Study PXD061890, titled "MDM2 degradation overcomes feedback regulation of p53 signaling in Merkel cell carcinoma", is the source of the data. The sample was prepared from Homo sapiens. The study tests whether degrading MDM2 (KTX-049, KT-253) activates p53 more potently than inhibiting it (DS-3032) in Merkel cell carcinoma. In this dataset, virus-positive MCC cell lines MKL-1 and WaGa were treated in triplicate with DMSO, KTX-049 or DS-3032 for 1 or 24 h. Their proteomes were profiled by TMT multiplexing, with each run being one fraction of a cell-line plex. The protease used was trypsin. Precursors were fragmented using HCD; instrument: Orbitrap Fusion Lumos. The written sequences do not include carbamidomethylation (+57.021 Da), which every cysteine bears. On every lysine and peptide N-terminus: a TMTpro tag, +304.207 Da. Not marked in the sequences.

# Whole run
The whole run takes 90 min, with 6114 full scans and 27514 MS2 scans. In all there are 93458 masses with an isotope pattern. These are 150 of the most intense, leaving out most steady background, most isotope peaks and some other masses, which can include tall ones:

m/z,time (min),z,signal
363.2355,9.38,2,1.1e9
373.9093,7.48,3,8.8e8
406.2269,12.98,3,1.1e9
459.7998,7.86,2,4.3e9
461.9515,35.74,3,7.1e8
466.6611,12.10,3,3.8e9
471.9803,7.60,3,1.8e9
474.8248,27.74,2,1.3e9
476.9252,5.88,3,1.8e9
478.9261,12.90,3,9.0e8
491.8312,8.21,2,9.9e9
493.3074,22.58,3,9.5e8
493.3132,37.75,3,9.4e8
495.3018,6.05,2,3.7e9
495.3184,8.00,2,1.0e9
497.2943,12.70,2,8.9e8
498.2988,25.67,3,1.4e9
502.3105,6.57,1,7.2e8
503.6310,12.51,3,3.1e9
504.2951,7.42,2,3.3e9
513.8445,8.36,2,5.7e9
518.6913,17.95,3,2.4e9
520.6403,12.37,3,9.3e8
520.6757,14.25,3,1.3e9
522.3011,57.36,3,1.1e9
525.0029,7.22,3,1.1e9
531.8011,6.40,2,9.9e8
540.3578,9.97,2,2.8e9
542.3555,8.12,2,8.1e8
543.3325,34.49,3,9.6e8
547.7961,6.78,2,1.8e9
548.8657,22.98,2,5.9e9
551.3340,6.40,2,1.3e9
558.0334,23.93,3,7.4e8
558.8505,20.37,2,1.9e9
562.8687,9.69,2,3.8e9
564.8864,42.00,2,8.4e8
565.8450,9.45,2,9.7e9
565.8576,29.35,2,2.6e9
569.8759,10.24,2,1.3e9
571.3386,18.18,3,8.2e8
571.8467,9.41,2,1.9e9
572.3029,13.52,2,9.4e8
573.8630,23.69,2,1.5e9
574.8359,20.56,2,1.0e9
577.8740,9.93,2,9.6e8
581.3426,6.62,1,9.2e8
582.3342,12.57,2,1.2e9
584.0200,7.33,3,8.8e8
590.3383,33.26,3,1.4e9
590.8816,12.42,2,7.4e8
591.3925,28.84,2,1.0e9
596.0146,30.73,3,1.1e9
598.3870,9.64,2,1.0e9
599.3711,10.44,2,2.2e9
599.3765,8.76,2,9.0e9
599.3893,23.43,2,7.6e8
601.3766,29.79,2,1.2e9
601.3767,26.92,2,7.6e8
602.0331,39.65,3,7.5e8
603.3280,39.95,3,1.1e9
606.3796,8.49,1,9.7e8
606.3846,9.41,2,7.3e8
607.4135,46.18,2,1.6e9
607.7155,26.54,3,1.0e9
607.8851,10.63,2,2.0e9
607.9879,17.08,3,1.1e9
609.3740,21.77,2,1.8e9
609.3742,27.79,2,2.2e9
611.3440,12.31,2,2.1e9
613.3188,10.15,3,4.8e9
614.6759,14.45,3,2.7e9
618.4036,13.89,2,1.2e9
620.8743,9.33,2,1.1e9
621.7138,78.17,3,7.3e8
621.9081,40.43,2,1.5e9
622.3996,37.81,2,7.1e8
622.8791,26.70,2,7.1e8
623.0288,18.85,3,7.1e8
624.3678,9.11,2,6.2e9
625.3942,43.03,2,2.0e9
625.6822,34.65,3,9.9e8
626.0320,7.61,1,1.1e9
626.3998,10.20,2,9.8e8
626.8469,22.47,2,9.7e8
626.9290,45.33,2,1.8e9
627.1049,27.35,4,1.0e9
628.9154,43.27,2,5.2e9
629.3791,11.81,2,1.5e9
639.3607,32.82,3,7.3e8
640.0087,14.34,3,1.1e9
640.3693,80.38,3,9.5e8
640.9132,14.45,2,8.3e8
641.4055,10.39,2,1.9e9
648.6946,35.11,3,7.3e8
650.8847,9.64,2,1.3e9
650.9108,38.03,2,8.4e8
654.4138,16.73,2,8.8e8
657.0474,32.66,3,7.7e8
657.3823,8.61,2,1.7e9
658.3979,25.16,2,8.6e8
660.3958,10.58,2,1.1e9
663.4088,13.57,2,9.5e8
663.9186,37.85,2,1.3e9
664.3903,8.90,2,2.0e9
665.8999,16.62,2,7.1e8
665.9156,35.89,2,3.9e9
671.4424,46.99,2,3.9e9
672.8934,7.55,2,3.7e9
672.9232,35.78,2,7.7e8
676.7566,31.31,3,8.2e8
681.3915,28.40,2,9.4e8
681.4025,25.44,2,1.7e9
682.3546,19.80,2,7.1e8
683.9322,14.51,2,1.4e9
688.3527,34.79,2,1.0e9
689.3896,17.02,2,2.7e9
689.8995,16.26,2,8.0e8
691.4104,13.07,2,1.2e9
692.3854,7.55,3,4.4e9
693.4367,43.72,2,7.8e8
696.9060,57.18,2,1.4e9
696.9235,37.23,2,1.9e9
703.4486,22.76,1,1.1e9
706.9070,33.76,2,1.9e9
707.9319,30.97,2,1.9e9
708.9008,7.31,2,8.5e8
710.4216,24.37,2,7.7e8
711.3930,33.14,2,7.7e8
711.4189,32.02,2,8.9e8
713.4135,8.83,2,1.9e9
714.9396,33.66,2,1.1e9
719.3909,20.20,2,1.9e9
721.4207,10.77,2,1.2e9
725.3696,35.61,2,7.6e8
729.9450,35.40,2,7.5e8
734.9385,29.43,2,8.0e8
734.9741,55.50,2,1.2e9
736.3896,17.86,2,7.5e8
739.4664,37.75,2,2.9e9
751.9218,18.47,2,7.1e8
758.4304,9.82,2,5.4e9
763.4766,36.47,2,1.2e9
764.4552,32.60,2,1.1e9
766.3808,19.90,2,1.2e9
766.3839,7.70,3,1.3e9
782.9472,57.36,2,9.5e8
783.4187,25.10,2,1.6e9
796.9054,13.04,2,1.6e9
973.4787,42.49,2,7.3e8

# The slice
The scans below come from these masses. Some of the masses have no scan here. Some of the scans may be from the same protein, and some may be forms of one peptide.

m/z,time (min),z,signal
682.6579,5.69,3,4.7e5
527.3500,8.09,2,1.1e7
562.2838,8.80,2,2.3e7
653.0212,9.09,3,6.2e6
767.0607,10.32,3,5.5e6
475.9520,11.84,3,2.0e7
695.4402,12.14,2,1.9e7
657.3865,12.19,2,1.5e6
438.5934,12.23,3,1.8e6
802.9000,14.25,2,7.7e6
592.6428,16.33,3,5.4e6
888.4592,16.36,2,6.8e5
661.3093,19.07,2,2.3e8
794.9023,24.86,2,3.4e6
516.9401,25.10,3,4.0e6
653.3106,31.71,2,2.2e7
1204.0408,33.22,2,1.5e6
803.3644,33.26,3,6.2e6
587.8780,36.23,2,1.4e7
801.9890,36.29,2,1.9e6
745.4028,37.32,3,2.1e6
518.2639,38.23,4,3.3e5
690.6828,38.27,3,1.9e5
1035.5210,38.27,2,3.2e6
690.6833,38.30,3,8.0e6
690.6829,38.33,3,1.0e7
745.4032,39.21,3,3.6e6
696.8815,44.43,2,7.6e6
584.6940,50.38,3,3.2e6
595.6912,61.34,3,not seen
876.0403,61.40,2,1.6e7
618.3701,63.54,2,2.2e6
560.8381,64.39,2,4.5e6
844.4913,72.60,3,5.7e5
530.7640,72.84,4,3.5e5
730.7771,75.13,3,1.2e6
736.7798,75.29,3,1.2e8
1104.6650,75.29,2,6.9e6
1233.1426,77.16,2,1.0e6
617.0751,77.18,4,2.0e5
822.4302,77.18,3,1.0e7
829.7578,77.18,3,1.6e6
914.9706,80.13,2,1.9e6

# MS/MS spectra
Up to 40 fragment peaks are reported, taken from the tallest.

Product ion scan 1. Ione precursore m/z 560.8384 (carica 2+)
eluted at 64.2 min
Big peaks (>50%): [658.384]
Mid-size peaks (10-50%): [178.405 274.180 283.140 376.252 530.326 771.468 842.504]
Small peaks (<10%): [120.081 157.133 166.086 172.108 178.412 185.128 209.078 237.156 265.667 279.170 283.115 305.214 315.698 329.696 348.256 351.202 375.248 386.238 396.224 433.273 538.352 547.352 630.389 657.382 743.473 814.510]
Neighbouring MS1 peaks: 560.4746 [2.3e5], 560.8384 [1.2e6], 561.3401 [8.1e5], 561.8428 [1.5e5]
Explained peaks:
- 166.086: y(1) +F
- 279.170: y(2) +L
- 376.252: b(1) +A
- 530.326: b(3) +PG
- 658.384: b(4) +Q
- 771.468: b(5) +L
- 842.504: b(6) +A
- 348.256: a(1)
- 630.389: a(4)
- 743.473: a(5)
- 814.510: a(6)
- 157.133: internal LA-CO
- 185.128: internal LA
- 283.140: internal PGQ
- 396.224: internal PGQL
- 120.081: F immonium
- 305.214: whole tag
Best hit: APGQLALF
Certainty: near certain, 99%
Protein: Bifunctional purine biosynthesis protein ATIC (ATIC, P31939)

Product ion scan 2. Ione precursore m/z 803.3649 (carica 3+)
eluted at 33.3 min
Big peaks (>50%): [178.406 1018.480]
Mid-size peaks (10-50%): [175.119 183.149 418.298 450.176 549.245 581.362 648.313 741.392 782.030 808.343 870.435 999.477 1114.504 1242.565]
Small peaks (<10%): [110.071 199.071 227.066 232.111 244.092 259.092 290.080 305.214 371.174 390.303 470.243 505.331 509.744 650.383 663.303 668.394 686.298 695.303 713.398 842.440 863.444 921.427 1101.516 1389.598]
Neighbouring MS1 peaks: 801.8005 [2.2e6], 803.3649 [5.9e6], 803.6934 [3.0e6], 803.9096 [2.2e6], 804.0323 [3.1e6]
Explained peaks:
- 175.119: y(1) +R
- 450.176: y(3) +CD
- 549.245: y(4) +V
- 648.313: y(5) +V
- 808.343: y(6) +C
- 921.427: y(7) +I
- 1018.480: y(8) +P
- 509.744: y(8)^2+
- 418.298: b(1) +L
- 581.362: b(2) +Y
- 741.392: b(3) +C
- 870.435: b(4) +E
- 999.477: b(5) +E
- 1114.504: b(6) +D
- 1242.565: b(7) +Q
- 1389.598: b(8) +M(ox)
- 1101.516: y(9)-CH4SO
- 390.303: a(1)
- 713.398: a(3)
- 842.440: a(4)
- 244.092: internal DQ
- 259.092: internal EE
- 290.080: internal CE
- 371.174: internal PIC
- 470.243: internal PICV
- 305.214: whole tag
Best hit: LYCEEDQM(ox)PICVVCDR with an M+1 precursor
Certainty: near certain, 99%
Protein: Zinc finger protein RFP (TRIM27, P14373)

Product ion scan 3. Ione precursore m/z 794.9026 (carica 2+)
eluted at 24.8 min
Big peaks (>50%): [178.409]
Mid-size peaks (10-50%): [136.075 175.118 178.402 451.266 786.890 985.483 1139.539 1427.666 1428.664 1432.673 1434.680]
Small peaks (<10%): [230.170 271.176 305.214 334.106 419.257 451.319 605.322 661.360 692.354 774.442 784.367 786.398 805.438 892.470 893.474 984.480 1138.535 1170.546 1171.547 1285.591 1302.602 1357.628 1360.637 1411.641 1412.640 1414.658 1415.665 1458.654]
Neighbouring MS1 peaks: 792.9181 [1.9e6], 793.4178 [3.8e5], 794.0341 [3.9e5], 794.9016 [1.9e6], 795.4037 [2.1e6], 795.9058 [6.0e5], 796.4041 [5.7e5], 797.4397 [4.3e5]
Explained peaks:
- 175.118: y(1) +R
- 451.266: y(3) +YI
- 784.367: y(6) +SMD
- 984.480: y(8) +SL
- 1170.546: y(10) +GE
- 419.257: b(1) +N
- 605.322: b(3) +GE
- 692.354: b(4) +S
- 805.438: b(5) +L
- 892.470: b(6) +S
- 1138.535: b(8) +MD
- 271.176: y(2)-NH3
- 334.106: internal SMD
- 136.075: Y immonium
- 305.214: whole tag
- 893.474: b(6) 13C
Best hit: NGESLSMDYIR
Certainty: near certain, 99%
Protein: Intermembrane lipid transfer protein VPS13A (VPS13A, Q96RL7)

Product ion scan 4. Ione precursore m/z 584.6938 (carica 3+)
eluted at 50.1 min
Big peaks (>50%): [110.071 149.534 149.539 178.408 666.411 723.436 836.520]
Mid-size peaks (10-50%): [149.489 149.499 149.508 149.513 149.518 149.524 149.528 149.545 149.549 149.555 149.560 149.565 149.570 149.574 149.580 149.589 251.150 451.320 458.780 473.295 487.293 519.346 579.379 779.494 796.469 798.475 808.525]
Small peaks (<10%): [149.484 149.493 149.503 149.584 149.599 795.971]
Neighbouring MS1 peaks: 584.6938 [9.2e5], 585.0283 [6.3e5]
Explained peaks:
- 451.320: y(1) +K
- 579.379: y(2) +Q
- 779.494: y(4) +LS
- 458.780: y(5)^2+ +H
- 519.346: b(2) +TL
- 666.411: b(3) +F
- 723.436: b(4) +G
- 836.520: b(5) +L
- 487.293: b(6)^2+ +H
- 808.525: a(5)
- 110.071: H immonium
Best hit: TLFGLHLSQK
Certainty: near certain, 99%
Protein: Bifunctional purine biosynthesis protein ATIC (ATIC, P31939)

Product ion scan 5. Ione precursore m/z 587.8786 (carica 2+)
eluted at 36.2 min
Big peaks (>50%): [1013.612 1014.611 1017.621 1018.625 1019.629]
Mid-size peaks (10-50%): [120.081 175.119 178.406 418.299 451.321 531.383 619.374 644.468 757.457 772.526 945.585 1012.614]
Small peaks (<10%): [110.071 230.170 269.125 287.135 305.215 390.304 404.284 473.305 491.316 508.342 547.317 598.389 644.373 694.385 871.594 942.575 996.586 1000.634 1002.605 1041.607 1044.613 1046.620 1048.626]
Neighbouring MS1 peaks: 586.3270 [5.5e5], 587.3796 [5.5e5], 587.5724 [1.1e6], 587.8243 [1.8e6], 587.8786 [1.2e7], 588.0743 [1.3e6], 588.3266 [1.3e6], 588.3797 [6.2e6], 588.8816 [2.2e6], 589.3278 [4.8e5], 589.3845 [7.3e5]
Explained peaks:
- 175.119: y(1) +R
- 644.373: y(5)
- 757.457: y(6) +L
- 418.299: b(1) +L
- 531.383: b(2) +L
- 644.468: b(3) +I
- 772.526: b(4) +Q
- 871.594: b(5) +V
- 1000.634: b(6) +E
- 287.135: y(2)-NH3
- 390.304: a(1)
- 305.215: whole tag
Best hit: LLIQVER
Certainty: near certain, 99%
Protein: Intermembrane lipid transfer protein VPS13A (VPS13A, Q96RL7)

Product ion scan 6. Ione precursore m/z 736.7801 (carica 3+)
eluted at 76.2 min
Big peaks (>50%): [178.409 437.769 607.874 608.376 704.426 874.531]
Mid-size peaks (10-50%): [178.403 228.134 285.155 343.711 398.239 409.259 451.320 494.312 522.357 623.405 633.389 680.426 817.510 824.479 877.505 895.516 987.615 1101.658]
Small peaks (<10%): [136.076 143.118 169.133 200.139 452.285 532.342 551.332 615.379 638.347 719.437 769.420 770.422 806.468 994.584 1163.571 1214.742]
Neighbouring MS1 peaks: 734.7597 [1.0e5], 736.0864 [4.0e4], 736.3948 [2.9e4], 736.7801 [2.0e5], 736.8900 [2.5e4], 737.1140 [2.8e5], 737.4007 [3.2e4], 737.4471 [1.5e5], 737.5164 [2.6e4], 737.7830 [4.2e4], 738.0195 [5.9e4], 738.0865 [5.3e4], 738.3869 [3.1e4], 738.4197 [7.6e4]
Explained peaks:
- 451.320: y(1) +K
- 522.357: y(2) +A
- 623.405: y(3) +T
- 680.426: y(4) +G
- 824.479: y(6) +SG
- 895.516: y(7) +A
- 994.584: y(8) +V
- 532.342: b(2) +NL
- 633.389: b(3) +T
- 704.426: b(4) +A
- 817.510: b(5) +L
- 874.531: b(6) +G
- 987.615: b(7) +L
- 1101.658: b(8) +N
- 1214.742: b(9) +L
- 719.437: y(5)-H2O
- 806.468: y(6)-H2O
- 877.505: y(7)-H2O
- 615.379: b(3)-H2O
- 200.139: internal LN-CO
- 228.134: internal LN
- 285.155: internal GLN
- 398.239: internal LGLN
Best hit: NLTALGLNLVASGGTAK
Certainty: near certain, 99%
Protein: Bifunctional purine biosynthesis protein ATIC (ATIC, P31939)

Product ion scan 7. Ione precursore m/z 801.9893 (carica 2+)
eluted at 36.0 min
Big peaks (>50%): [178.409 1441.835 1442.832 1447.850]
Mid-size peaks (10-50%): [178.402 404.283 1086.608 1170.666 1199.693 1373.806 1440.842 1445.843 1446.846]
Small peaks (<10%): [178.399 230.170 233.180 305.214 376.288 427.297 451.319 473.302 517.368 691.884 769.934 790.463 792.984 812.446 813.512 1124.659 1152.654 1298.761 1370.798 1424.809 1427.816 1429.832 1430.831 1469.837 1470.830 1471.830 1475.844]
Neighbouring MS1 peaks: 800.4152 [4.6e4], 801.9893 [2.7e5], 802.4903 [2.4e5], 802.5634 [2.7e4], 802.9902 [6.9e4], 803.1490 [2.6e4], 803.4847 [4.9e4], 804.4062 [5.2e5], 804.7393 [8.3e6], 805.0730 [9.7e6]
Explained peaks:
- 451.319: y(1) +K
- 1086.608: y(7)
- 1199.693: y(8) +I
- 404.283: b(1) +V
- 517.368: b(2) +I
- 812.446: b(5) +GSE(na)
- 1152.654: b(8) +LVQ
- 376.288: a(1)
- 1124.659: a(8)
- 792.984: p-H2O^2+
- 305.214: whole tag
Best hit: VIGSELVQK + a sodium ion in place of a proton (+21.982 Da) (site open)
Certainty: toss-up, 40%
Protein: 26S proteasome regulatory subunit 7 (PSMC2, P35998), if the peptide is right

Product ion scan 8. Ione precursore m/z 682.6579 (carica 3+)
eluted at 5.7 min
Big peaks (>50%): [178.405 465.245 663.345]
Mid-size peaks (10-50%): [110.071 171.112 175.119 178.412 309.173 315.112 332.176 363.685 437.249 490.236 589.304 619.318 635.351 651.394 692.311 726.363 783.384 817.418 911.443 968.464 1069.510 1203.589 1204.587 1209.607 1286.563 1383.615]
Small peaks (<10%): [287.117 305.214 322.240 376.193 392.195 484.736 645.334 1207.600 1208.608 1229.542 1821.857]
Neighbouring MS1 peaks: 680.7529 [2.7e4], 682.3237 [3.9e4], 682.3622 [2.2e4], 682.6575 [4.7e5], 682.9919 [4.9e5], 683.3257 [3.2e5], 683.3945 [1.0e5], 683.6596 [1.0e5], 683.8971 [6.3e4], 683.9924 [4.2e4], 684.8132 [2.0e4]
Explained peaks:
- 175.119: y(1) +R
- 376.193: y(3) +SN
- 490.236: y(4) +N
- 589.304: y(5) +V
- 726.363: y(6) +H
- 363.685: y(6)^2+
- 783.384: y(7) +G
- 392.195: y(7)^2+
- 911.443: y(8) +Q
- 968.464: y(9) +G
- 484.736: y(9)^2+
- 1069.510: y(10) +T
- 1229.542: y(11) +C
- 1286.563: y(12) +G
- 1383.615: y(13) +P
- 692.311: y(13)^2+
- 465.245: b(1) +C
- 663.345: b(3) +PT
- 817.418: b(5) +PG
- 645.334: b(3)-H2O
- 437.249: a(1)
- 635.351: a(3)
- 315.112: internal PGC
- 110.071: H immonium
- 305.214: whole tag
Best hit: CPTPGCTGQGHVNSNR
Certainty: near certain, 99%
Protein: Myelin transcription factor 1 (MYT1, Q01538)

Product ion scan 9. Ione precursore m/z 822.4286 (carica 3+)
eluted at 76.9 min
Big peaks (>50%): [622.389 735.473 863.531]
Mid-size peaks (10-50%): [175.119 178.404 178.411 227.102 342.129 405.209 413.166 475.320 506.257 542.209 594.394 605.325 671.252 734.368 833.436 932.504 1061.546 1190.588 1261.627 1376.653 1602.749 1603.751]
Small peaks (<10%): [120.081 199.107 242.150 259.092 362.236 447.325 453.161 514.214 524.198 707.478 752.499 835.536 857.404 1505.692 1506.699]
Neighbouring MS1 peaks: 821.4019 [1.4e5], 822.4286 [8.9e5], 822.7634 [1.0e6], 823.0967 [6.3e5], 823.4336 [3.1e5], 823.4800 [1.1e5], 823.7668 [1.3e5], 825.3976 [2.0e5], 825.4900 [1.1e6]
Explained peaks:
- 175.119: y(1) +R
- 405.209: y(3) +TE
- 506.257: y(4) +T
- 605.325: y(5) +V
- 734.368: y(6) +E
- 833.436: y(7) +V
- 932.504: y(8) +V
- 1061.546: y(9) +E
- 1190.588: y(10) +E
- 1261.627: y(11) +A
- 1376.653: y(12) +D
- 1505.692: y(13) +E
- 1602.749: y(14) +P
- 362.236: b(1) +G
- 475.320: b(2) +L
- 622.389: b(3) +F
- 735.473: b(4) +I
- 863.531: b(5) +Q
- 447.325: a(2)
- 594.394: a(3)
- 707.478: a(4)
- 835.536: a(5)
- 199.107: internal PE-CO
- 227.102: internal PE
- 242.150: internal IQ
- 259.092: internal EE
- 342.129: internal PED
- 413.166: internal PEDA
- 542.209: internal PEDAE
- 671.252: internal PEDAEE
- 120.081: F immonium
- 1506.699: y(13) 13C
- 1603.751: y(14) 13C
Best hit: GLFIQPEDAEEVVEVTTER
Certainty: near certain, 99%
Protein: Myelin transcription factor 1 (MYT1, Q01538)

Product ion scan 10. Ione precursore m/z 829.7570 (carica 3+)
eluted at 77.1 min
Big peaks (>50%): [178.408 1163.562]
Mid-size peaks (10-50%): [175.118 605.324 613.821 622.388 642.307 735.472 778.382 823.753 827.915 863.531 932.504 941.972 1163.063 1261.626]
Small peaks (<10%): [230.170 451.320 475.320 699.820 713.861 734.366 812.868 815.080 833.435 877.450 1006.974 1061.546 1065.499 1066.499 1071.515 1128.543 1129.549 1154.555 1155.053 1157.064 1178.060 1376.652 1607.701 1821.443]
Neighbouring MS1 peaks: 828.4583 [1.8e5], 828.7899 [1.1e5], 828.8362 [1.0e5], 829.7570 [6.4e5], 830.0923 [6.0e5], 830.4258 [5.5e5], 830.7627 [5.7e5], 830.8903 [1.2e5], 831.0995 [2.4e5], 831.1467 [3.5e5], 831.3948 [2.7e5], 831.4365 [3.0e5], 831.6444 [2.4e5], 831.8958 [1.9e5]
Against scan 9, this peptide measures about 21.99 Da heavier. The peaks in common include scan 9's b(5), y(1), y(5), y(6), y(7), y(8), y(9) and y(11).
Explained peaks:
- 175.118: y(1) +R
- 605.324: y(5)
- 734.366: y(6) +E
- 833.435: y(7) +V
- 932.504: y(8) +V
- 1061.546: y(9) +E
- 1261.626: y(11) +AE
- 699.820: y(12)^2+ +D(na)
- 812.868: y(14)^2+ +PE
- 1006.974: y(17)^2+ +FIQ
- 475.320: b(2) +GL
- 622.388: b(3) +F
- 735.472: b(4) +I
- 863.531: b(5) +Q
- 1607.701: y(14)-NH3
- 823.753: p-H2O^3+
Best hit: GLFIQPEDAEEVVEVTTER with a sodium ion in place of a proton (+21.982 Da) (unlocalised)
Certainty: very likely, 90%
Protein: Myelin transcription factor 1 (MYT1, Q01538)

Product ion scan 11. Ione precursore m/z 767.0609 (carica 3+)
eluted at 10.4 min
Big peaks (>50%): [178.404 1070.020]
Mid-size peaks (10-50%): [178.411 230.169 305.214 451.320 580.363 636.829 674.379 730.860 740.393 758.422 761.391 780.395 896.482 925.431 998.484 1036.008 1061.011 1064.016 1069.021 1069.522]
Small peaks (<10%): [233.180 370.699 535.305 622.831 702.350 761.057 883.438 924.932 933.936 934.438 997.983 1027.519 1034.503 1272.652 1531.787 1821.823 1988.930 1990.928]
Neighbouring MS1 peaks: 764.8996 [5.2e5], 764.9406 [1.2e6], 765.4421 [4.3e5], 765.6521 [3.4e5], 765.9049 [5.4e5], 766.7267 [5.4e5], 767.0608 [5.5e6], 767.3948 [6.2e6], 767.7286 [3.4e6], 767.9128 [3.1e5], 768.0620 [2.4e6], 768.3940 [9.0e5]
Explained peaks:
- 451.320: y(1) +K
- 580.363: y(2) +E
- 740.393: y(3) +C
- 370.699: y(3)^2+
- 896.482: y(5) +GV
- 1027.519: y(6) +M
- 535.305: b(2) +TE
- 1272.652: b(10)
- 636.829: b(10)^2+
- 702.350: b(11)^2+ +M
- 730.860: b(12)^2+ +G
- 780.395: b(13)^2+ +V
- 924.932: b(15)^2+ +CE
- 674.379: b(3)-NH3
- 761.057: p-H2O^3+
- 761.391: p-NH3^3+
- 305.214: whole tag
- 925.431: b(15)^2+ 13C
Best hit: TERPSGPGGEMGVCEK
Certainty: very likely, 90%
Protein: Zinc finger protein RFP (TRIM27, P14373)

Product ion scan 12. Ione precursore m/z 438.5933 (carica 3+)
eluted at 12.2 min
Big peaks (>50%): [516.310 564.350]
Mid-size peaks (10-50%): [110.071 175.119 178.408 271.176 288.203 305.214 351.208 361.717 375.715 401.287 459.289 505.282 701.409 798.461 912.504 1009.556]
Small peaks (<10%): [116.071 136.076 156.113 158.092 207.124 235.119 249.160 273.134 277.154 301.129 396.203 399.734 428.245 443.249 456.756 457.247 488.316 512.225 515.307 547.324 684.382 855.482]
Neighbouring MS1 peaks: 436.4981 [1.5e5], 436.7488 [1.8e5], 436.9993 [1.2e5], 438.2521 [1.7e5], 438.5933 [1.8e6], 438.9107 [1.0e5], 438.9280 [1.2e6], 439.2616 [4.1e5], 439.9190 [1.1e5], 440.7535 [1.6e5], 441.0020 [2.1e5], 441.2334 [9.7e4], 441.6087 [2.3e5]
Explained peaks:
- 175.119: y(1) +R
- 288.203: y(2) +L
- 401.287: y(3) +I
- 564.350: y(4) +Y
- 701.409: y(5) +H
- 351.208: y(5)^2+
- 798.461: y(6) +P
- 399.734: y(6)^2+
- 855.482: y(7) +G
- 428.245: y(7)^2+
- 912.504: y(8) +G
- 456.756: y(8)^2+
- 459.289: b(2) +PG
- 516.310: b(3) +G
- 375.715: b(5)^2+ +PH
- 457.247: b(6)^2+ +Y
- 158.092: y(1)-NH3
- 271.176: y(2)-NH3
- 547.324: y(4)-NH3
- 684.382: y(5)-NH3
- 488.316: a(3)
- 207.124: internal PH-CO
- 235.119: internal PH
- 249.160: internal YI-CO
- 273.134: internal HY-CO
- 277.154: internal YI
- 301.129: internal HY
- 110.071: H immonium
- 136.076: Y immonium
- 305.214: whole tag
Best hit: PGGPHYILR
Certainty: near certain, 99%
Protein: Delta-1-pyrroline-5-carboxylate dehydrogenase, mitochondrial (ALDH4A1, P30038)

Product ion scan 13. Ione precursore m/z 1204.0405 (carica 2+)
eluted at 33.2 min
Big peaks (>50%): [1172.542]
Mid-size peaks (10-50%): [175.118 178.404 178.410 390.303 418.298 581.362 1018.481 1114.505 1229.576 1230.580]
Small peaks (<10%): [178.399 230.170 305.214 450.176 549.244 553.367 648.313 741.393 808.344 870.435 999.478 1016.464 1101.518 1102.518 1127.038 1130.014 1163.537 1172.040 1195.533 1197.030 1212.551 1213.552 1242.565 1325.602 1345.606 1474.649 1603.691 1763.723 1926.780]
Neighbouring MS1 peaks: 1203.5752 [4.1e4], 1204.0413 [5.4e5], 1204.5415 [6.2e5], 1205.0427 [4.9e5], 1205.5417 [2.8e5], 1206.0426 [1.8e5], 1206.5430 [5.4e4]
Explained peaks:
- 175.118: y(1) +R
- 450.176: y(3) +CD
- 549.244: y(4) +V
- 648.313: y(5) +V
- 808.344: y(6) +C
- 1018.481: y(8) +PI
- 418.298: b(1) +L
- 581.362: b(2) +Y
- 741.393: b(3) +C
- 870.435: b(4) +E
- 999.478: b(5) +E
- 1114.505: b(6) +D
- 1242.565: b(7) +Q
- 1101.518: y(9)-CH4SO
- 1229.576: y(10)-CH4SO
- 1325.602: b(8)-CH4SO
- 390.303: a(1)
- 553.367: a(2)
- 1172.040: p-CH4SO^2+
- 1195.533: p-NH3^2+
- 305.214: whole tag
- 1102.518: y(9)-CH4SO 13C
- 1230.580: y(10)-CH4SO 13C
Best hit: LYCEEDQM(ox)PICVVCDR
Certainty: near certain, 99%
Protein: Zinc finger protein RFP (TRIM27, P14373)

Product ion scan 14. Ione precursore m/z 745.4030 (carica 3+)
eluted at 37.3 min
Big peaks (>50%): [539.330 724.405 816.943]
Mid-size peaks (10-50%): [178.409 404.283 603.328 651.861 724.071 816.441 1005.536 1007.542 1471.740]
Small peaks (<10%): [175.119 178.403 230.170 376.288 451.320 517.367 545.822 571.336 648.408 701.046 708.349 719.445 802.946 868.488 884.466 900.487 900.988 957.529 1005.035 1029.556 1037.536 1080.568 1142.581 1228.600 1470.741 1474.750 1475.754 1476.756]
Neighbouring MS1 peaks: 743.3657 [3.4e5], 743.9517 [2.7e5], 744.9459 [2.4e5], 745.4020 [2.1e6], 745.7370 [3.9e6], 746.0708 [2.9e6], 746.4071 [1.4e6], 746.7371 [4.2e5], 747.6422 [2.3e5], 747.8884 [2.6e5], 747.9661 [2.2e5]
Explained peaks:
- 175.119: y(1) +R
- 603.328: y(5)
- 404.283: b(1) +V
- 517.367: b(2) +L
- 648.408: b(3) +M
- 719.445: b(4) +A
- 545.822: b(7)^2+ +TNR
- 651.861: b(9)^2+ +PD
- 816.441: b(12)^2+ +TLD
- 900.487: b(14)^2+ +PA
- 539.330: y(5)-CH4SO
- 868.488: y(8)-CH4SO
- 1080.568: y(10)-CH4SO
- 376.288: a(1)
- 724.071: p-CH4SO^3+
- 816.943: b(12)^2+ 13C
- 900.988: b(14)^2+ 13C
Best hit: VLMATNRPDTLDPALM(ox)R
Certainty: near certain, 99%
Protein: 26S proteasome regulatory subunit 7 (PSMC2, P35998)

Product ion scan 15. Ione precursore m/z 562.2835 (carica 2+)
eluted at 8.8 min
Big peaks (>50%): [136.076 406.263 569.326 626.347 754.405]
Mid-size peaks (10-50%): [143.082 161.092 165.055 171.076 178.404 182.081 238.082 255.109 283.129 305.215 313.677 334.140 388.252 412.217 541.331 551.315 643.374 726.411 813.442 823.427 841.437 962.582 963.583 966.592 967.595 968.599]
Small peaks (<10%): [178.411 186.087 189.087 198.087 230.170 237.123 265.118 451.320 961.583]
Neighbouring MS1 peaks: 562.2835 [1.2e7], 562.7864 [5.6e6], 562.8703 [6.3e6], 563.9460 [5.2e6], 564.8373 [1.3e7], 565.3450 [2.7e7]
Explained peaks:
- 182.081: y(1) +Y
- 283.129: y(2) +T
- 406.263: b(1) +T
- 569.326: b(2) +Y
- 626.347: b(3) +G
- 754.405: b(4) +Q
- 841.437: b(5) +S
- 265.118: y(2)-H2O
- 551.315: b(2)-H2O
- 823.427: b(5)-H2O
- 541.331: a(2)
- 726.411: a(4)
- 813.442: a(5)
- 161.092: internal ST-CO
- 171.076: internal ST-H2O
- 186.087: internal GQ
- 189.087: internal ST
- 136.076: Y immonium
- 305.215: whole tag
Best hit: TYGQSTY
Certainty: near certain, 99%
Protein: 26S proteasome regulatory subunit 7 (PSMC2, P35998)

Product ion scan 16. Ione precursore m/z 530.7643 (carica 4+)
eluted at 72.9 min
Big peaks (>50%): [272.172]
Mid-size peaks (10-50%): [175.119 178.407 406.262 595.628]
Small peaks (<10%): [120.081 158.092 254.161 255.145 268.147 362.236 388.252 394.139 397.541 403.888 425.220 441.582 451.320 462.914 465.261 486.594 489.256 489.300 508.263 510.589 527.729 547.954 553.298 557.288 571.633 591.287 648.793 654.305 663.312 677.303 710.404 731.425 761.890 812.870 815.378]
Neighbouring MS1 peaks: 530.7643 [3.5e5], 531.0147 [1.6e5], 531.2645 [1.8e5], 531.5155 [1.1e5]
Explained peaks:
- 175.119: y(1) +R
- 272.172: y(2) +P
- 591.287: y(5) +GFD
- 663.312: y(11)^2+
- 406.262: b(1) +T
- 553.298: b(2) +M(ox)
- 158.092: y(1)-NH3
- 254.161: y(2)-H2O
- 255.145: y(2)-NH3
- 654.305: y(11)-H2O^2+
- 489.300: b(2)-CH4SO
- 731.425: b(4)-CH4SO
- 120.081: F immonium
Best hit: TM(ox)LELINQLDGFDPR plus a calcium ion in place of two protons (+37.947 Da), site not determined
Certainty: toss-up, 40%
Protein: 26S proteasome regulatory subunit 7 (PSMC2, P35998), if the peptide is right

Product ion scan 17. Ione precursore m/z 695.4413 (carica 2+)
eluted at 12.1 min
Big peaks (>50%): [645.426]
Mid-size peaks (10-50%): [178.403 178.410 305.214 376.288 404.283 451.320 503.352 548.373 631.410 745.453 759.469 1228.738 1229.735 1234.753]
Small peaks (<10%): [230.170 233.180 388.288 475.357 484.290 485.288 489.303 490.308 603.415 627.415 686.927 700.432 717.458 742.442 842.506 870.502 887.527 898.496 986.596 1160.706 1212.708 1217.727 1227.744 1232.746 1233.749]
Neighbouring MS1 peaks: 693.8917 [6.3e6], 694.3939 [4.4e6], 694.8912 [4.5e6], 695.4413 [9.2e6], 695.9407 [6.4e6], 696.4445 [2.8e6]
Explained peaks:
- 451.320: y(1) +K
- 548.373: y(2) +P
- 645.426: y(3) +P
- 759.469: y(4) +N
- 887.527: y(5) +Q
- 986.596: y(6) +V
- 404.283: b(1) +V
- 503.352: b(2) +V
- 631.410: b(3) +Q
- 745.453: b(4) +N
- 842.506: b(5) +P
- 627.415: y(3)-H2O
- 742.442: y(4)-NH3
- 870.502: y(5)-NH3
- 485.288: y(6)-NH3^2+
- 376.288: a(1)
- 475.357: a(2)
- 603.415: a(3)
- 717.458: a(4)
- 686.927: p-NH3^2+
- 305.214: whole tag
Best hit: VVQNPPK
Certainty: near certain, 99%
Protein: Formin-binding protein 4 (FNBP4, Q8N3X1)

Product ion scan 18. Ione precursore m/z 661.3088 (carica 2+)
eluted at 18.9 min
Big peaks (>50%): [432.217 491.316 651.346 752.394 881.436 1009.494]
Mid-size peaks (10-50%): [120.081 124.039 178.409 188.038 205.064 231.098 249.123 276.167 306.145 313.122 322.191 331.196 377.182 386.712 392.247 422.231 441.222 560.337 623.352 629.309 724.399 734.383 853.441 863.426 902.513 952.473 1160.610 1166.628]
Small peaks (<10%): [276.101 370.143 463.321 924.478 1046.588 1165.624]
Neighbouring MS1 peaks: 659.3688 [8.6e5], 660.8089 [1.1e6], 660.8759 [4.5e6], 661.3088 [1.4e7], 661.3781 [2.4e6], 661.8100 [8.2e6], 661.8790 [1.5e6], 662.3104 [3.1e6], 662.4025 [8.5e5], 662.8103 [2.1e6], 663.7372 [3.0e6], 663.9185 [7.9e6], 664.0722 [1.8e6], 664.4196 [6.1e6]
Explained peaks:
- 313.122: y(2) +M(ox)F
- 370.143: y(3) +G
- 392.247: b(1) +S
- 491.316: b(2) +V
- 651.346: b(3) +C
- 752.394: b(4) +T
- 881.436: b(5) +E
- 952.473: b(6) +A
- 1009.494: b(7) +G
- 249.123: y(2)-CH4SO
- 306.145: y(3)-CH4SO
- 377.182: y(4)-CH4SO
- 734.383: b(4)-H2O
- 863.426: b(5)-H2O
- 463.321: a(2)
- 623.352: a(3)
- 724.399: a(4)
- 853.441: a(5)
- 924.478: a(6)
- 629.309: p-CH4SO^2+
- 205.064: internal GM(ox)
- 231.098: internal TE
- 276.101: internal AGM(ox)
- 120.081: F immonium
Best hit: SVCTEAGM(ox)F
Certainty: near certain, 99%
Protein: 26S proteasome regulatory subunit 7 (PSMC2, P35998)

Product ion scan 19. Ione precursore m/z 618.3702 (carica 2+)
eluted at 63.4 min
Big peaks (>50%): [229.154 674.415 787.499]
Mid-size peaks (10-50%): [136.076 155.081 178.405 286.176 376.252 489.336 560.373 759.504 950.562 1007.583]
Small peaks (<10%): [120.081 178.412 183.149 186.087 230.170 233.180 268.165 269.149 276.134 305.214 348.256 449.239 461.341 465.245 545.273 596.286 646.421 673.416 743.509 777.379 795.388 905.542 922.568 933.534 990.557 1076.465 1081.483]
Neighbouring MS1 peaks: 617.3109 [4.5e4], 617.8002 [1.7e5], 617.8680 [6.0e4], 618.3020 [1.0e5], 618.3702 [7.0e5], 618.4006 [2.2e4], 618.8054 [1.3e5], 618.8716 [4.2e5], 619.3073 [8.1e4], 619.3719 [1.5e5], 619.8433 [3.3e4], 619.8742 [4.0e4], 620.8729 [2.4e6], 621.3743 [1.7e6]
Explained peaks:
- 229.154: y(2) +PL
- 286.176: y(3) +G
- 449.239: y(4) +Y
- 376.252: b(1) +A
- 489.336: b(2) +I
- 560.373: b(3) +A
- 674.415: b(4) +N
- 787.499: b(5) +L
- 950.562: b(6) +Y
- 1007.583: b(7) +G
- 268.165: y(3)-H2O
- 933.534: b(6)-NH3
- 990.557: b(7)-NH3
- 348.256: a(1)
- 461.341: a(2)
- 646.421: a(4)
- 759.504: a(5)
- 922.568: a(6)
- 155.081: internal GP
- 186.087: internal AN
- 136.076: Y immonium
- 305.214: whole tag
Best hit: AIANLYGPL
Certainty: near certain, 99%
Protein: Ran GTPase-activating protein 1 (RANGAP1, P46060)

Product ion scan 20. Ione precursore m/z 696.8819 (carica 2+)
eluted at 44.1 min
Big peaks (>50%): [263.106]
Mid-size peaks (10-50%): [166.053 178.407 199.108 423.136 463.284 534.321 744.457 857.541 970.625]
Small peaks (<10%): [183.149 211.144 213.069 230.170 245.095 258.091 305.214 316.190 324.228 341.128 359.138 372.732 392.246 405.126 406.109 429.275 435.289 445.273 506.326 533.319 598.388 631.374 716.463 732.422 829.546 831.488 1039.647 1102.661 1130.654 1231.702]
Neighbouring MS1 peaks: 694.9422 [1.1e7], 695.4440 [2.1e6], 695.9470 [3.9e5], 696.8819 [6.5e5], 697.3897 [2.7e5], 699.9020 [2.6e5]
Explained peaks:
- 166.053: y(1) +M(ox)
- 263.106: y(2) +P
- 423.136: y(3) +C
- 392.246: b(1) +S
- 463.284: b(2) +A
- 534.321: b(3) +A
- 631.374: b(4) +P
- 744.457: b(5) +L
- 857.541: b(6) +I
- 970.625: b(7) +I
- 1130.654: b(8) +C
- 199.108: y(2)-CH4SO
- 245.095: y(2)-H2O
- 359.138: y(3)-CH4SO
- 405.126: y(3)-H2O
- 445.273: b(2)-H2O
- 435.289: a(2)
- 506.326: a(3)
- 716.463: a(5)
- 829.546: a(6)
- 1102.661: a(8)
- 183.149: internal PL-CO
- 211.144: internal PL
- 258.091: internal CP
- 324.228: internal PLI
- 305.214: whole tag
Best hit: SAAPLIICPM(ox)
Certainty: near certain, 99%
Protein: Zinc finger protein RFP (TRIM27, P14373)

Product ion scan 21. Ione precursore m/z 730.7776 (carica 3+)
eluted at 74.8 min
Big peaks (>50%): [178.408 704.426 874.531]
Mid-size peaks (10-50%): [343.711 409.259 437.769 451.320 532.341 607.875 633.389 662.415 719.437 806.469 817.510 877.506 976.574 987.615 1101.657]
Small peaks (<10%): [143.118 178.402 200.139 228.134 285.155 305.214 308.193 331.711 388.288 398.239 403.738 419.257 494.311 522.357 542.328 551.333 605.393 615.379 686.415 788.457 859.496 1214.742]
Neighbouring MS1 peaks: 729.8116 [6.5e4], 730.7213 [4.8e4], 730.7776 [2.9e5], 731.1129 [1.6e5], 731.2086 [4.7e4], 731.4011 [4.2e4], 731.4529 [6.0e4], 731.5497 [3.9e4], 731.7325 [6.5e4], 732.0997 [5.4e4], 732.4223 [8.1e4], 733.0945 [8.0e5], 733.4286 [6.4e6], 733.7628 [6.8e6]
Against scan 6, the neutral mass is about 18.01 Da lighter. Shared peaks include that scan's b(4), b(5), b(6), b(7), b(8), b(9), y(1) and y(2). Shifted by that mass: scan 6's y(3) to 605.393, y(4) to 662.415, y(6) to 806.469, y(7) to 877.506, y(8) to 976.574.
Explained peaks:
- 451.320: y(1) +K
- 522.357: y(2) +A
- 605.393: y(3) +T(-h2o)
- 662.415: y(4) +G
- 331.711: y(4)^2+
- 719.437: y(5) +G
- 806.469: y(6) +S
- 403.738: y(6)^2+
- 877.506: y(7) +A
- 976.574: y(8) +V
- 419.257: b(1) +N
- 532.341: b(2) +L
- 633.389: b(3) +T
- 704.426: b(4) +A
- 817.510: b(5) +L
- 874.531: b(6) +G
- 987.615: b(7) +L
- 1101.657: b(8) +N
- 1214.742: b(9) +L
- 788.457: y(6)-H2O
- 859.496: y(7)-H2O
- 615.379: b(3)-H2O
- 686.415: b(4)-H2O
- 200.139: internal LN-CO
- 228.134: internal LN
- 285.155: internal GLN
- 398.239: internal LGLN
- 305.214: whole tag
Best hit: NLTALGLNLVASGGT(-h2o)AK
Certainty: very likely, 90%
Protein: Bifunctional purine biosynthesis protein ATIC (ATIC, P31939)

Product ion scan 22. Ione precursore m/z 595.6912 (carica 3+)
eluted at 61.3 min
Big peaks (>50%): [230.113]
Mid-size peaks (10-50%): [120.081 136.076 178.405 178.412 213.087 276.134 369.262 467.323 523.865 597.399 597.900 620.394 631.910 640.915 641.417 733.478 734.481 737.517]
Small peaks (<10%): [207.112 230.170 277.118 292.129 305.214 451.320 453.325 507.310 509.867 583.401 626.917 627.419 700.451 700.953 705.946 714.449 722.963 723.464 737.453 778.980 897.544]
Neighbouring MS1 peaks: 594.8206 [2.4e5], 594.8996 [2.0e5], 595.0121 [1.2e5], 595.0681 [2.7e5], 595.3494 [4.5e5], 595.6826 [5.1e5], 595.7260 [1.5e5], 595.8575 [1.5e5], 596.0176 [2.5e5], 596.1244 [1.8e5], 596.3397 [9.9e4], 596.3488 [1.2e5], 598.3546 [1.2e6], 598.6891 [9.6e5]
Explained peaks:
- 230.113: y(2) +PN
- 737.517: b(1) +K
- 369.262: b(1)^2+
- 467.323: b(3)^2+ +PV
- 523.865: b(4)^2+ +L
- 597.399: b(5)^2+ +F
- 640.915: b(6)^2+ +S
- 714.449: b(7)^2+ +F
- 213.087: y(2)-NH3
- 631.910: b(6)-H2O^2+
- 276.134: internal FQ
- 120.081: F immonium
- 305.214: whole tag
- 597.900: b(5)^2+ 13C
- 641.417: b(6)^2+ 13C
Best hit: KPVLFSFQPN
Certainty: near certain, 99%
Protein: Intermembrane lipid transfer protein VPS13A (VPS13A, Q96RL7)

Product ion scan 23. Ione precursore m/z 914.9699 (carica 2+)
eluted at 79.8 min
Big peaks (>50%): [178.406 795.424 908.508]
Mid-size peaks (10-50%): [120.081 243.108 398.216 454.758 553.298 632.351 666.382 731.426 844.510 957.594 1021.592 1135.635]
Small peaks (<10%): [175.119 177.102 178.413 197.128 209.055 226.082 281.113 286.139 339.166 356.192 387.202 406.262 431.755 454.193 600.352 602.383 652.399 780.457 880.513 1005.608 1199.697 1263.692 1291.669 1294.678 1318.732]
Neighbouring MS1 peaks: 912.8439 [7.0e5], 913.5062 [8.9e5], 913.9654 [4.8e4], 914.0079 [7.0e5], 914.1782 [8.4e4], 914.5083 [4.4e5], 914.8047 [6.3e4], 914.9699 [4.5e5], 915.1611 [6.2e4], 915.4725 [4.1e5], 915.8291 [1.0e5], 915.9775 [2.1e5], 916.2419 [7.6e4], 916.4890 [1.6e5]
Explained peaks:
- 281.113: y(2) +FD
- 406.262: b(1) +T
- 553.298: b(2) +M(ox)
- 666.382: b(3) +L
- 795.424: b(4) +E
- 908.508: b(5) +L
- 1021.592: b(6) +L
- 1135.635: b(7) +N
- 1263.692: b(8) +Q
- 602.383: b(3)-CH4SO
- 731.426: b(4)-CH4SO
- 844.510: b(5)-CH4SO
- 957.594: b(6)-CH4SO
- 1199.697: b(8)-CH4SO
- 880.513: a(5)
- 243.108: internal NQ
- 286.139: internal LDG
- 356.192: internal LNQ
- 120.081: F immonium
Best hit: TM(ox)LELLNQLDGFD
Certainty: toss-up, 50%
Alternatives: TM(ox)LELINQLDGFD [toss-up, 50%]
Protein: 26S proteasome regulatory subunit 7 (PSMC2, P35998) (or a close relative)

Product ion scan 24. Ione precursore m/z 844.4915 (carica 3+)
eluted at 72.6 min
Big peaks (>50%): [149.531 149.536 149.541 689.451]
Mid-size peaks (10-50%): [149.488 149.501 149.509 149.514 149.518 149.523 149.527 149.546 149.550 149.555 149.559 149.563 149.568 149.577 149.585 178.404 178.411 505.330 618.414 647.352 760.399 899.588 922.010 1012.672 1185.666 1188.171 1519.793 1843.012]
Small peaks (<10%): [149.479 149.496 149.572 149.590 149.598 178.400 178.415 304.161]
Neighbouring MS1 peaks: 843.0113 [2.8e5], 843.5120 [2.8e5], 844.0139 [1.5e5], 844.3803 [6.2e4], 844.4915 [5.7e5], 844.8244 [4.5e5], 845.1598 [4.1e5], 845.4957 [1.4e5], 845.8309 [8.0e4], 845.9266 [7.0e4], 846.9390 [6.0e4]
Explained peaks:
- 304.161: y(2) +ER
- 647.352: y(8)^2+
- 1519.793: y(10) +PE
- 760.399: y(10)^2+
- 1843.012: y(13) +PLL
- 922.010: y(13)^2+
- 505.330: b(2) +SL
- 618.414: b(3) +L
- 689.451: b(4) +A
- 899.588: b(6) +PL
- 1012.672: b(7) +L
Best hit: SLLAPLLPEGIKEEEER
Certainty: very likely, 90%
Protein: Formin-binding protein 4 (FNBP4, Q8N3X1)

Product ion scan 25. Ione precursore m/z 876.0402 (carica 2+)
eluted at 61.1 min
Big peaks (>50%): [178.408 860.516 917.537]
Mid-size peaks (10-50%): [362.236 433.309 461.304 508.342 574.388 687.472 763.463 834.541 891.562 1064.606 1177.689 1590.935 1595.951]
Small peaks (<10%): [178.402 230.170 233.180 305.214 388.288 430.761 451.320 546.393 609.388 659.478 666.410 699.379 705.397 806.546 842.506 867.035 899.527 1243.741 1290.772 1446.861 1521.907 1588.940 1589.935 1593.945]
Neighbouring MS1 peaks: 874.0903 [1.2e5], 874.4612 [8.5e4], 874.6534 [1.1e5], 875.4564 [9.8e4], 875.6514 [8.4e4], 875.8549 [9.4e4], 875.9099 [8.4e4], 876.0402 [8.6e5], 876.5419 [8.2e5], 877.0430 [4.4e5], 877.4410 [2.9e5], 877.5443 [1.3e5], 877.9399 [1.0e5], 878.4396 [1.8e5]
Explained peaks:
- 451.320: y(1) +K
- 508.342: y(2) +G
- 609.388: y(3) +T
- 666.410: y(4) +G
- 763.463: y(5) +P
- 860.516: y(6) +P
- 430.761: y(6)^2+
- 917.537: y(7) +G
- 1064.606: y(8) +F
- 1177.689: y(9) +L
- 1290.772: y(10) +L
- 362.236: b(1) +G
- 461.304: b(2) +V
- 574.388: b(3) +L
- 687.472: b(4) +L
- 834.541: b(5) +F
- 891.562: b(6) +G
- 1243.741: b(10)
- 842.506: y(6)-H2O
- 899.527: y(7)-H2O
- 433.309: a(2)
- 546.393: a(3)
- 659.478: a(4)
- 806.546: a(5)
- 867.035: p-H2O^2+
- 305.214: whole tag
Best hit: GVLLFGPPGTGK
Certainty: near certain, 99%
Protein: 26S proteasome regulatory subunit 7 (PSMC2, P35998)

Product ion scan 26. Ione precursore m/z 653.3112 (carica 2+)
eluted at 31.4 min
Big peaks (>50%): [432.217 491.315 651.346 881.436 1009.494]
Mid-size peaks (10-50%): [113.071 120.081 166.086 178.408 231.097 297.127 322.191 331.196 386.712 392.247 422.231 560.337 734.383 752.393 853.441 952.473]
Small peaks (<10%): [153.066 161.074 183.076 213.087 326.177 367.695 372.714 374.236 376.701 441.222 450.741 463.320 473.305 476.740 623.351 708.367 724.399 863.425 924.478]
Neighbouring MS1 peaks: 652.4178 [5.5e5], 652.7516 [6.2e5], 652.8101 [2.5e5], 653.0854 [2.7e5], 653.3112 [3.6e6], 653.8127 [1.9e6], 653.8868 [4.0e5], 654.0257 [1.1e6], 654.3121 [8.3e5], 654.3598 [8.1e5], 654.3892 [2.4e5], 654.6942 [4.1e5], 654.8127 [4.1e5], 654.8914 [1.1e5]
Against scan 18, the neutral mass is about 16.00 Da lighter. Recurring here: that scan's b(1), b(2), b(3), b(4), b(5), b(6) and b(7). Moved by the same mass: scan 18's y(2) to 297.127.
Explained peaks:
- 166.086: y(1) +F
- 297.127: y(2) +M
- 392.247: b(1) +S
- 491.315: b(2) +V
- 651.346: b(3) +C
- 752.393: b(4) +T
- 881.436: b(5) +E
- 952.473: b(6) +A
- 1009.494: b(7) +G
- 473.305: b(2)-H2O
- 734.383: b(4)-H2O
- 863.425: b(5)-H2O
- 463.320: a(2)
- 623.351: a(3)
- 724.399: a(4)
- 853.441: a(5)
- 924.478: a(6)
- 213.087: internal TE-H2O
- 231.097: internal TE
- 120.081: F immonium
Best hit: SVCTEAGMF
Certainty: near certain, 99%
Protein: 26S proteasome regulatory subunit 7 (PSMC2, P35998)

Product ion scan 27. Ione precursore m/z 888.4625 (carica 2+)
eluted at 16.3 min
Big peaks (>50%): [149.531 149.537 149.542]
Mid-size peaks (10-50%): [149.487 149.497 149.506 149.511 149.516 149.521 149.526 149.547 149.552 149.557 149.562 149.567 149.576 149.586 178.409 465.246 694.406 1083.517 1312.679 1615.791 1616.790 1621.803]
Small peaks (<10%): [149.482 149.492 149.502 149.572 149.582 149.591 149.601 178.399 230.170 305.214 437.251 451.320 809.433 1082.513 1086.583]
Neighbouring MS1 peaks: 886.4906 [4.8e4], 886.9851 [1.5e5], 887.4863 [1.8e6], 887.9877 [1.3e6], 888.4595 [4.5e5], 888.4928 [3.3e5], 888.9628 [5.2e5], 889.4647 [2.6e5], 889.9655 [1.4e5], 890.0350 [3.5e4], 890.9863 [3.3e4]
Explained peaks:
- 451.320: y(1) +K
- 694.406: y(3) +EN
- 809.433: y(4) +D
- 465.246: b(1) +C
- 1082.513: b(6)
- 437.251: a(1)
- 305.214: whole tag
Best hit: CPEYLDENK
Certainty: very likely, 90%
Protein: Intermembrane lipid transfer protein VPS13A (VPS13A, Q96RL7)

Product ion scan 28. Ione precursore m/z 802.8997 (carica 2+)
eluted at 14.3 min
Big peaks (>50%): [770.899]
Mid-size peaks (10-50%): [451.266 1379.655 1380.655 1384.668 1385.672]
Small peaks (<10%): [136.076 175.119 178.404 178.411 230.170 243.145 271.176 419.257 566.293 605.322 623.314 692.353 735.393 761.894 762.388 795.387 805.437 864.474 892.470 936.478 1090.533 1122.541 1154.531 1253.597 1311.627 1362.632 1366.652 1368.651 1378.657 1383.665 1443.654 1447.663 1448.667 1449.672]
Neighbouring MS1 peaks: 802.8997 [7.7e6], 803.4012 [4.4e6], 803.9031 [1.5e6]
Against scan 3, this peptide measures about 15.99 Da heavier. Shared peaks include that scan's b(1), b(3), b(4), b(5), b(6), y(1) and y(3). Moved by the same mass: scan 3's b(8) to 1154.531.
Explained peaks:
- 175.119: y(1) +R
- 451.266: y(3) +YI
- 566.293: y(4) +D
- 419.257: b(1) +N
- 605.322: b(3) +GE
- 692.353: b(4) +S
- 805.437: b(5) +L
- 892.470: b(6) +S
- 1154.531: b(8) +M(ox)D
- 271.176: y(2)-NH3
- 936.478: y(8)-CH4SO
- 1122.541: y(10)-CH4SO
- 1090.533: b(8)-CH4SO
- 1253.597: b(9)-CH4SO
- 864.474: a(6)
- 770.899: p-CH4SO^2+
- 136.076: Y immonium
Best hit: NGESLSM(ox)DYIR
Certainty: near certain, 99%
Protein: Intermembrane lipid transfer protein VPS13A (VPS13A, Q96RL7)

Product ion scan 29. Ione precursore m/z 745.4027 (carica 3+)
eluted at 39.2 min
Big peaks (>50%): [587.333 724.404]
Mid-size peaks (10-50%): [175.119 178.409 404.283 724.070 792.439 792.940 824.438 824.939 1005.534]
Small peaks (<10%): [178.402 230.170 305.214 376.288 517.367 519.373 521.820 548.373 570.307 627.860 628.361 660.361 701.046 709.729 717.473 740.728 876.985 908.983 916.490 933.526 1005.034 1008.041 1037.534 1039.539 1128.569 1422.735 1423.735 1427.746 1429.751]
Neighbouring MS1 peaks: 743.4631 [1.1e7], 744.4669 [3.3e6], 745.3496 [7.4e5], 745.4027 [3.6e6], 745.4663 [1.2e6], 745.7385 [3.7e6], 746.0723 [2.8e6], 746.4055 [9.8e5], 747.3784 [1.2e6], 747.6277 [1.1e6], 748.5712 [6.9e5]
Same precursor as scan 14, but 2 min later. A modification may sit on another residue here, which would move the fragments between the two sites. Recurring here: that scan's b(1), b(2) and y(1).
Explained peaks:
- 175.119: y(1) +R
- 587.333: y(5)
- 916.490: y(8) +TLD
- 1128.569: y(10) +PD
- 404.283: b(1) +V
- 517.367: b(2) +L
- 824.438: b(12)^2+
- 570.307: y(5)-NH3
- 376.288: a(1)
- 724.070: p-CH4SO^3+
- 305.214: whole tag
- 824.939: b(12)^2+ 13C
Best hit: VLM(ox)ATNRPDTLDPALMR
Certainty: likely, 80%
Protein: 26S proteasome regulatory subunit 7 (PSMC2, P35998), if the peptide is right

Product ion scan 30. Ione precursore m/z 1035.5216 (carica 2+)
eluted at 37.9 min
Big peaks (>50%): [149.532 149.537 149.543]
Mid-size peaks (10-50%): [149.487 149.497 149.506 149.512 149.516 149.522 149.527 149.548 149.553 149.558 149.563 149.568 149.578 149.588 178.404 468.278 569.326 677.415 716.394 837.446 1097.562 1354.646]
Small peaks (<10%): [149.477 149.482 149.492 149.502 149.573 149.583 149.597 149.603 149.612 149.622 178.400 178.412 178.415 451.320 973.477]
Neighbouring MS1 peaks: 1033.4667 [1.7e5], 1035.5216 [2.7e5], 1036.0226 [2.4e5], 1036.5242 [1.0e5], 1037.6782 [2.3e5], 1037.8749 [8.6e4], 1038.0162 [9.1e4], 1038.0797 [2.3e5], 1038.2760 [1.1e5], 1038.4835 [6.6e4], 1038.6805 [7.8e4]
Explained peaks:
- 451.320: y(1) +K
- 677.415: y(3) +PE
- 837.446: y(4) +C
- 1097.562: y(6) +PY
- 1354.646: y(8) +PC
- 468.278: b(1) +Y
- 569.326: b(2) +T
- 716.394: b(3) +F
- 973.477: b(5) +PC
Best hit: YTFPCPYCPEK
Certainty: near certain, 99%
Protein: E3 ubiquitin-protein ligase RNF114 (RNF114, Q9Y508)

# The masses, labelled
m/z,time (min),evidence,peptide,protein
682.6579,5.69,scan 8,CPTPGCTGQGHVNSNR,MYT1
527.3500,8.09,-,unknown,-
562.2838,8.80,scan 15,TYGQSTY,PSMC2
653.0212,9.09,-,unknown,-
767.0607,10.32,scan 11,TERPSGPGGEMGVCEK,TRIM27
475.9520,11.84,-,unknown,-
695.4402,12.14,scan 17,VVQNPPK,FNBP4
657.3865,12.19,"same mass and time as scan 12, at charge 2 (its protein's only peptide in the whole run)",PGGPHYILR,ALDH4A1 (rests on one peptide)
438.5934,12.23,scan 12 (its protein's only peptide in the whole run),PGGPHYILR,ALDH4A1 (rests on one peptide)
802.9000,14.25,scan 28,NGESLSM(ox)DYIR,VPS13A
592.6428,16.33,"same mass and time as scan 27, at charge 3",CPEYLDENK,VPS13A
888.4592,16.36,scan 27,CPEYLDENK,VPS13A
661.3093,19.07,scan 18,SVCTEAGM(ox)F,PSMC2
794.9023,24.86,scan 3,NGESLSMDYIR,VPS13A
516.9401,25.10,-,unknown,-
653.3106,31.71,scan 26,SVCTEAGMF,PSMC2
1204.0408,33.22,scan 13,LYCEEDQM(ox)PICVVCDR,TRIM27
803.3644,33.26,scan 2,LYCEEDQM(ox)PICVVCDR with an M+1 precursor,TRIM27
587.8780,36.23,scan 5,LLIQVER,VPS13A
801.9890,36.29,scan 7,"VIGSELVQK, carrying a sodium ion in place of a proton (+21.982 Da) at an undetermined site (only a guess)","PSMC2, if the peptide is right"
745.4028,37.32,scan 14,VLMATNRPDTLDPALM(ox)R,PSMC2
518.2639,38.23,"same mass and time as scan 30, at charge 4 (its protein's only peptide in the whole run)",YTFPCPYCPEK,RNF114 (rests on one peptide)
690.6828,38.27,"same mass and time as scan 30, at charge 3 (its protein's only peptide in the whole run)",YTFPCPYCPEK,RNF114 (rests on one peptide)
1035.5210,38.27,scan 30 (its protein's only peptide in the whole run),YTFPCPYCPEK,RNF114 (rests on one peptide)
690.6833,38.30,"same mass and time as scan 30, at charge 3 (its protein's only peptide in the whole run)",YTFPCPYCPEK,RNF114 (rests on one peptide)
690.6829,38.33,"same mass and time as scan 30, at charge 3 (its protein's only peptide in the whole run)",YTFPCPYCPEK,RNF114 (rests on one peptide)
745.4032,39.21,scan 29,VLM(ox)ATNRPDTLDPALMR (uncertain),"PSMC2, if the peptide is right"
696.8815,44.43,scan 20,SAAPLIICPM(ox),TRIM27
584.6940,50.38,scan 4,TLFGLHLSQK,ATIC
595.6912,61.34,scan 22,KPVLFSFQPN,VPS13A
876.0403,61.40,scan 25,GVLLFGPPGTGK,PSMC2
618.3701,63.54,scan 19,AIANLYGPL,RANGAP1
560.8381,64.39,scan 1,APGQLALF,ATIC
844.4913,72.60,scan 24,SLLAPLLPEGIKEEEER,FNBP4
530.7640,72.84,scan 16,"TM(ox)LELINQLDGFDPR, carrying a calcium ion in place of two protons (+37.947 Da) at an undetermined site (only a guess)","PSMC2, if the peptide is right"
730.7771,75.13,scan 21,NLTALGLNLVASGGT(-h2o)AK,ATIC
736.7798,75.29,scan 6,NLTALGLNLVASGGTAK,ATIC
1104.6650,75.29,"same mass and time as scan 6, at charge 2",NLTALGLNLVASGGTAK,ATIC
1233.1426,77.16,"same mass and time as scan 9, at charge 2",GLFIQPEDAEEVVEVTTER,MYT1
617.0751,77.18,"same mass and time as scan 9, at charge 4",GLFIQPEDAEEVVEVTTER,MYT1
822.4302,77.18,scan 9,GLFIQPEDAEEVVEVTTER,MYT1
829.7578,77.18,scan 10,GLFIQPEDAEEVVEVTTER + a sodium ion in place of a proton (+21.982 Da) (site open),MYT1
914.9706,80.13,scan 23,TM(ox)LELLNQLDGFD (I or L uncertain),PSMC2 (or a close relative)

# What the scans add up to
- Scans 1, 4, 6 and 21: 3 peptides of Bifunctional purine biosynthesis protein ATIC (ATIC, P31939). These scans cover residues 2-9, 23-39 and 380-389 of its 592 residues.
- Scans 2, 11, 13 and 20: 3 peptides of Zinc finger protein RFP (TRIM27, P14373). These scans cover residues 83-98, 105-120 and 483-492 of its 513 residues.
- Scans 3, 5, 22, 27 and 28: 4 peptides of Intermembrane lipid transfer protein VPS13A (VPS13A, Q96RL7). These scans cover residues 937-945, 1911-1921, 2242-2251 and 2355-2361 of its 3174 residues.
- Scans 8, 9 and 10: 2 peptides of Myelin transcription factor 1 (MYT1, Q01538). These scans cover residues 213-231 and 486-501 of its 1121 residues.
- Scans 14, 15, 18, 23, 25 and 26: 5 peptides of 26S proteasome regulatory subunit 7 (PSMC2, P35998). These scans cover residues 35-41, 211-222, 298-310, 317-333 and 387-395 of its 433 residues. 1 of the peptides could also come from a close relative. Scans 7, 16 and 29 may belong here too.
- Scans 17 and 24: 2 peptides of Formin-binding protein 4 (FNBP4, Q8N3X1). These scans cover residues 85-91 and 324-340 of its 1017 residues.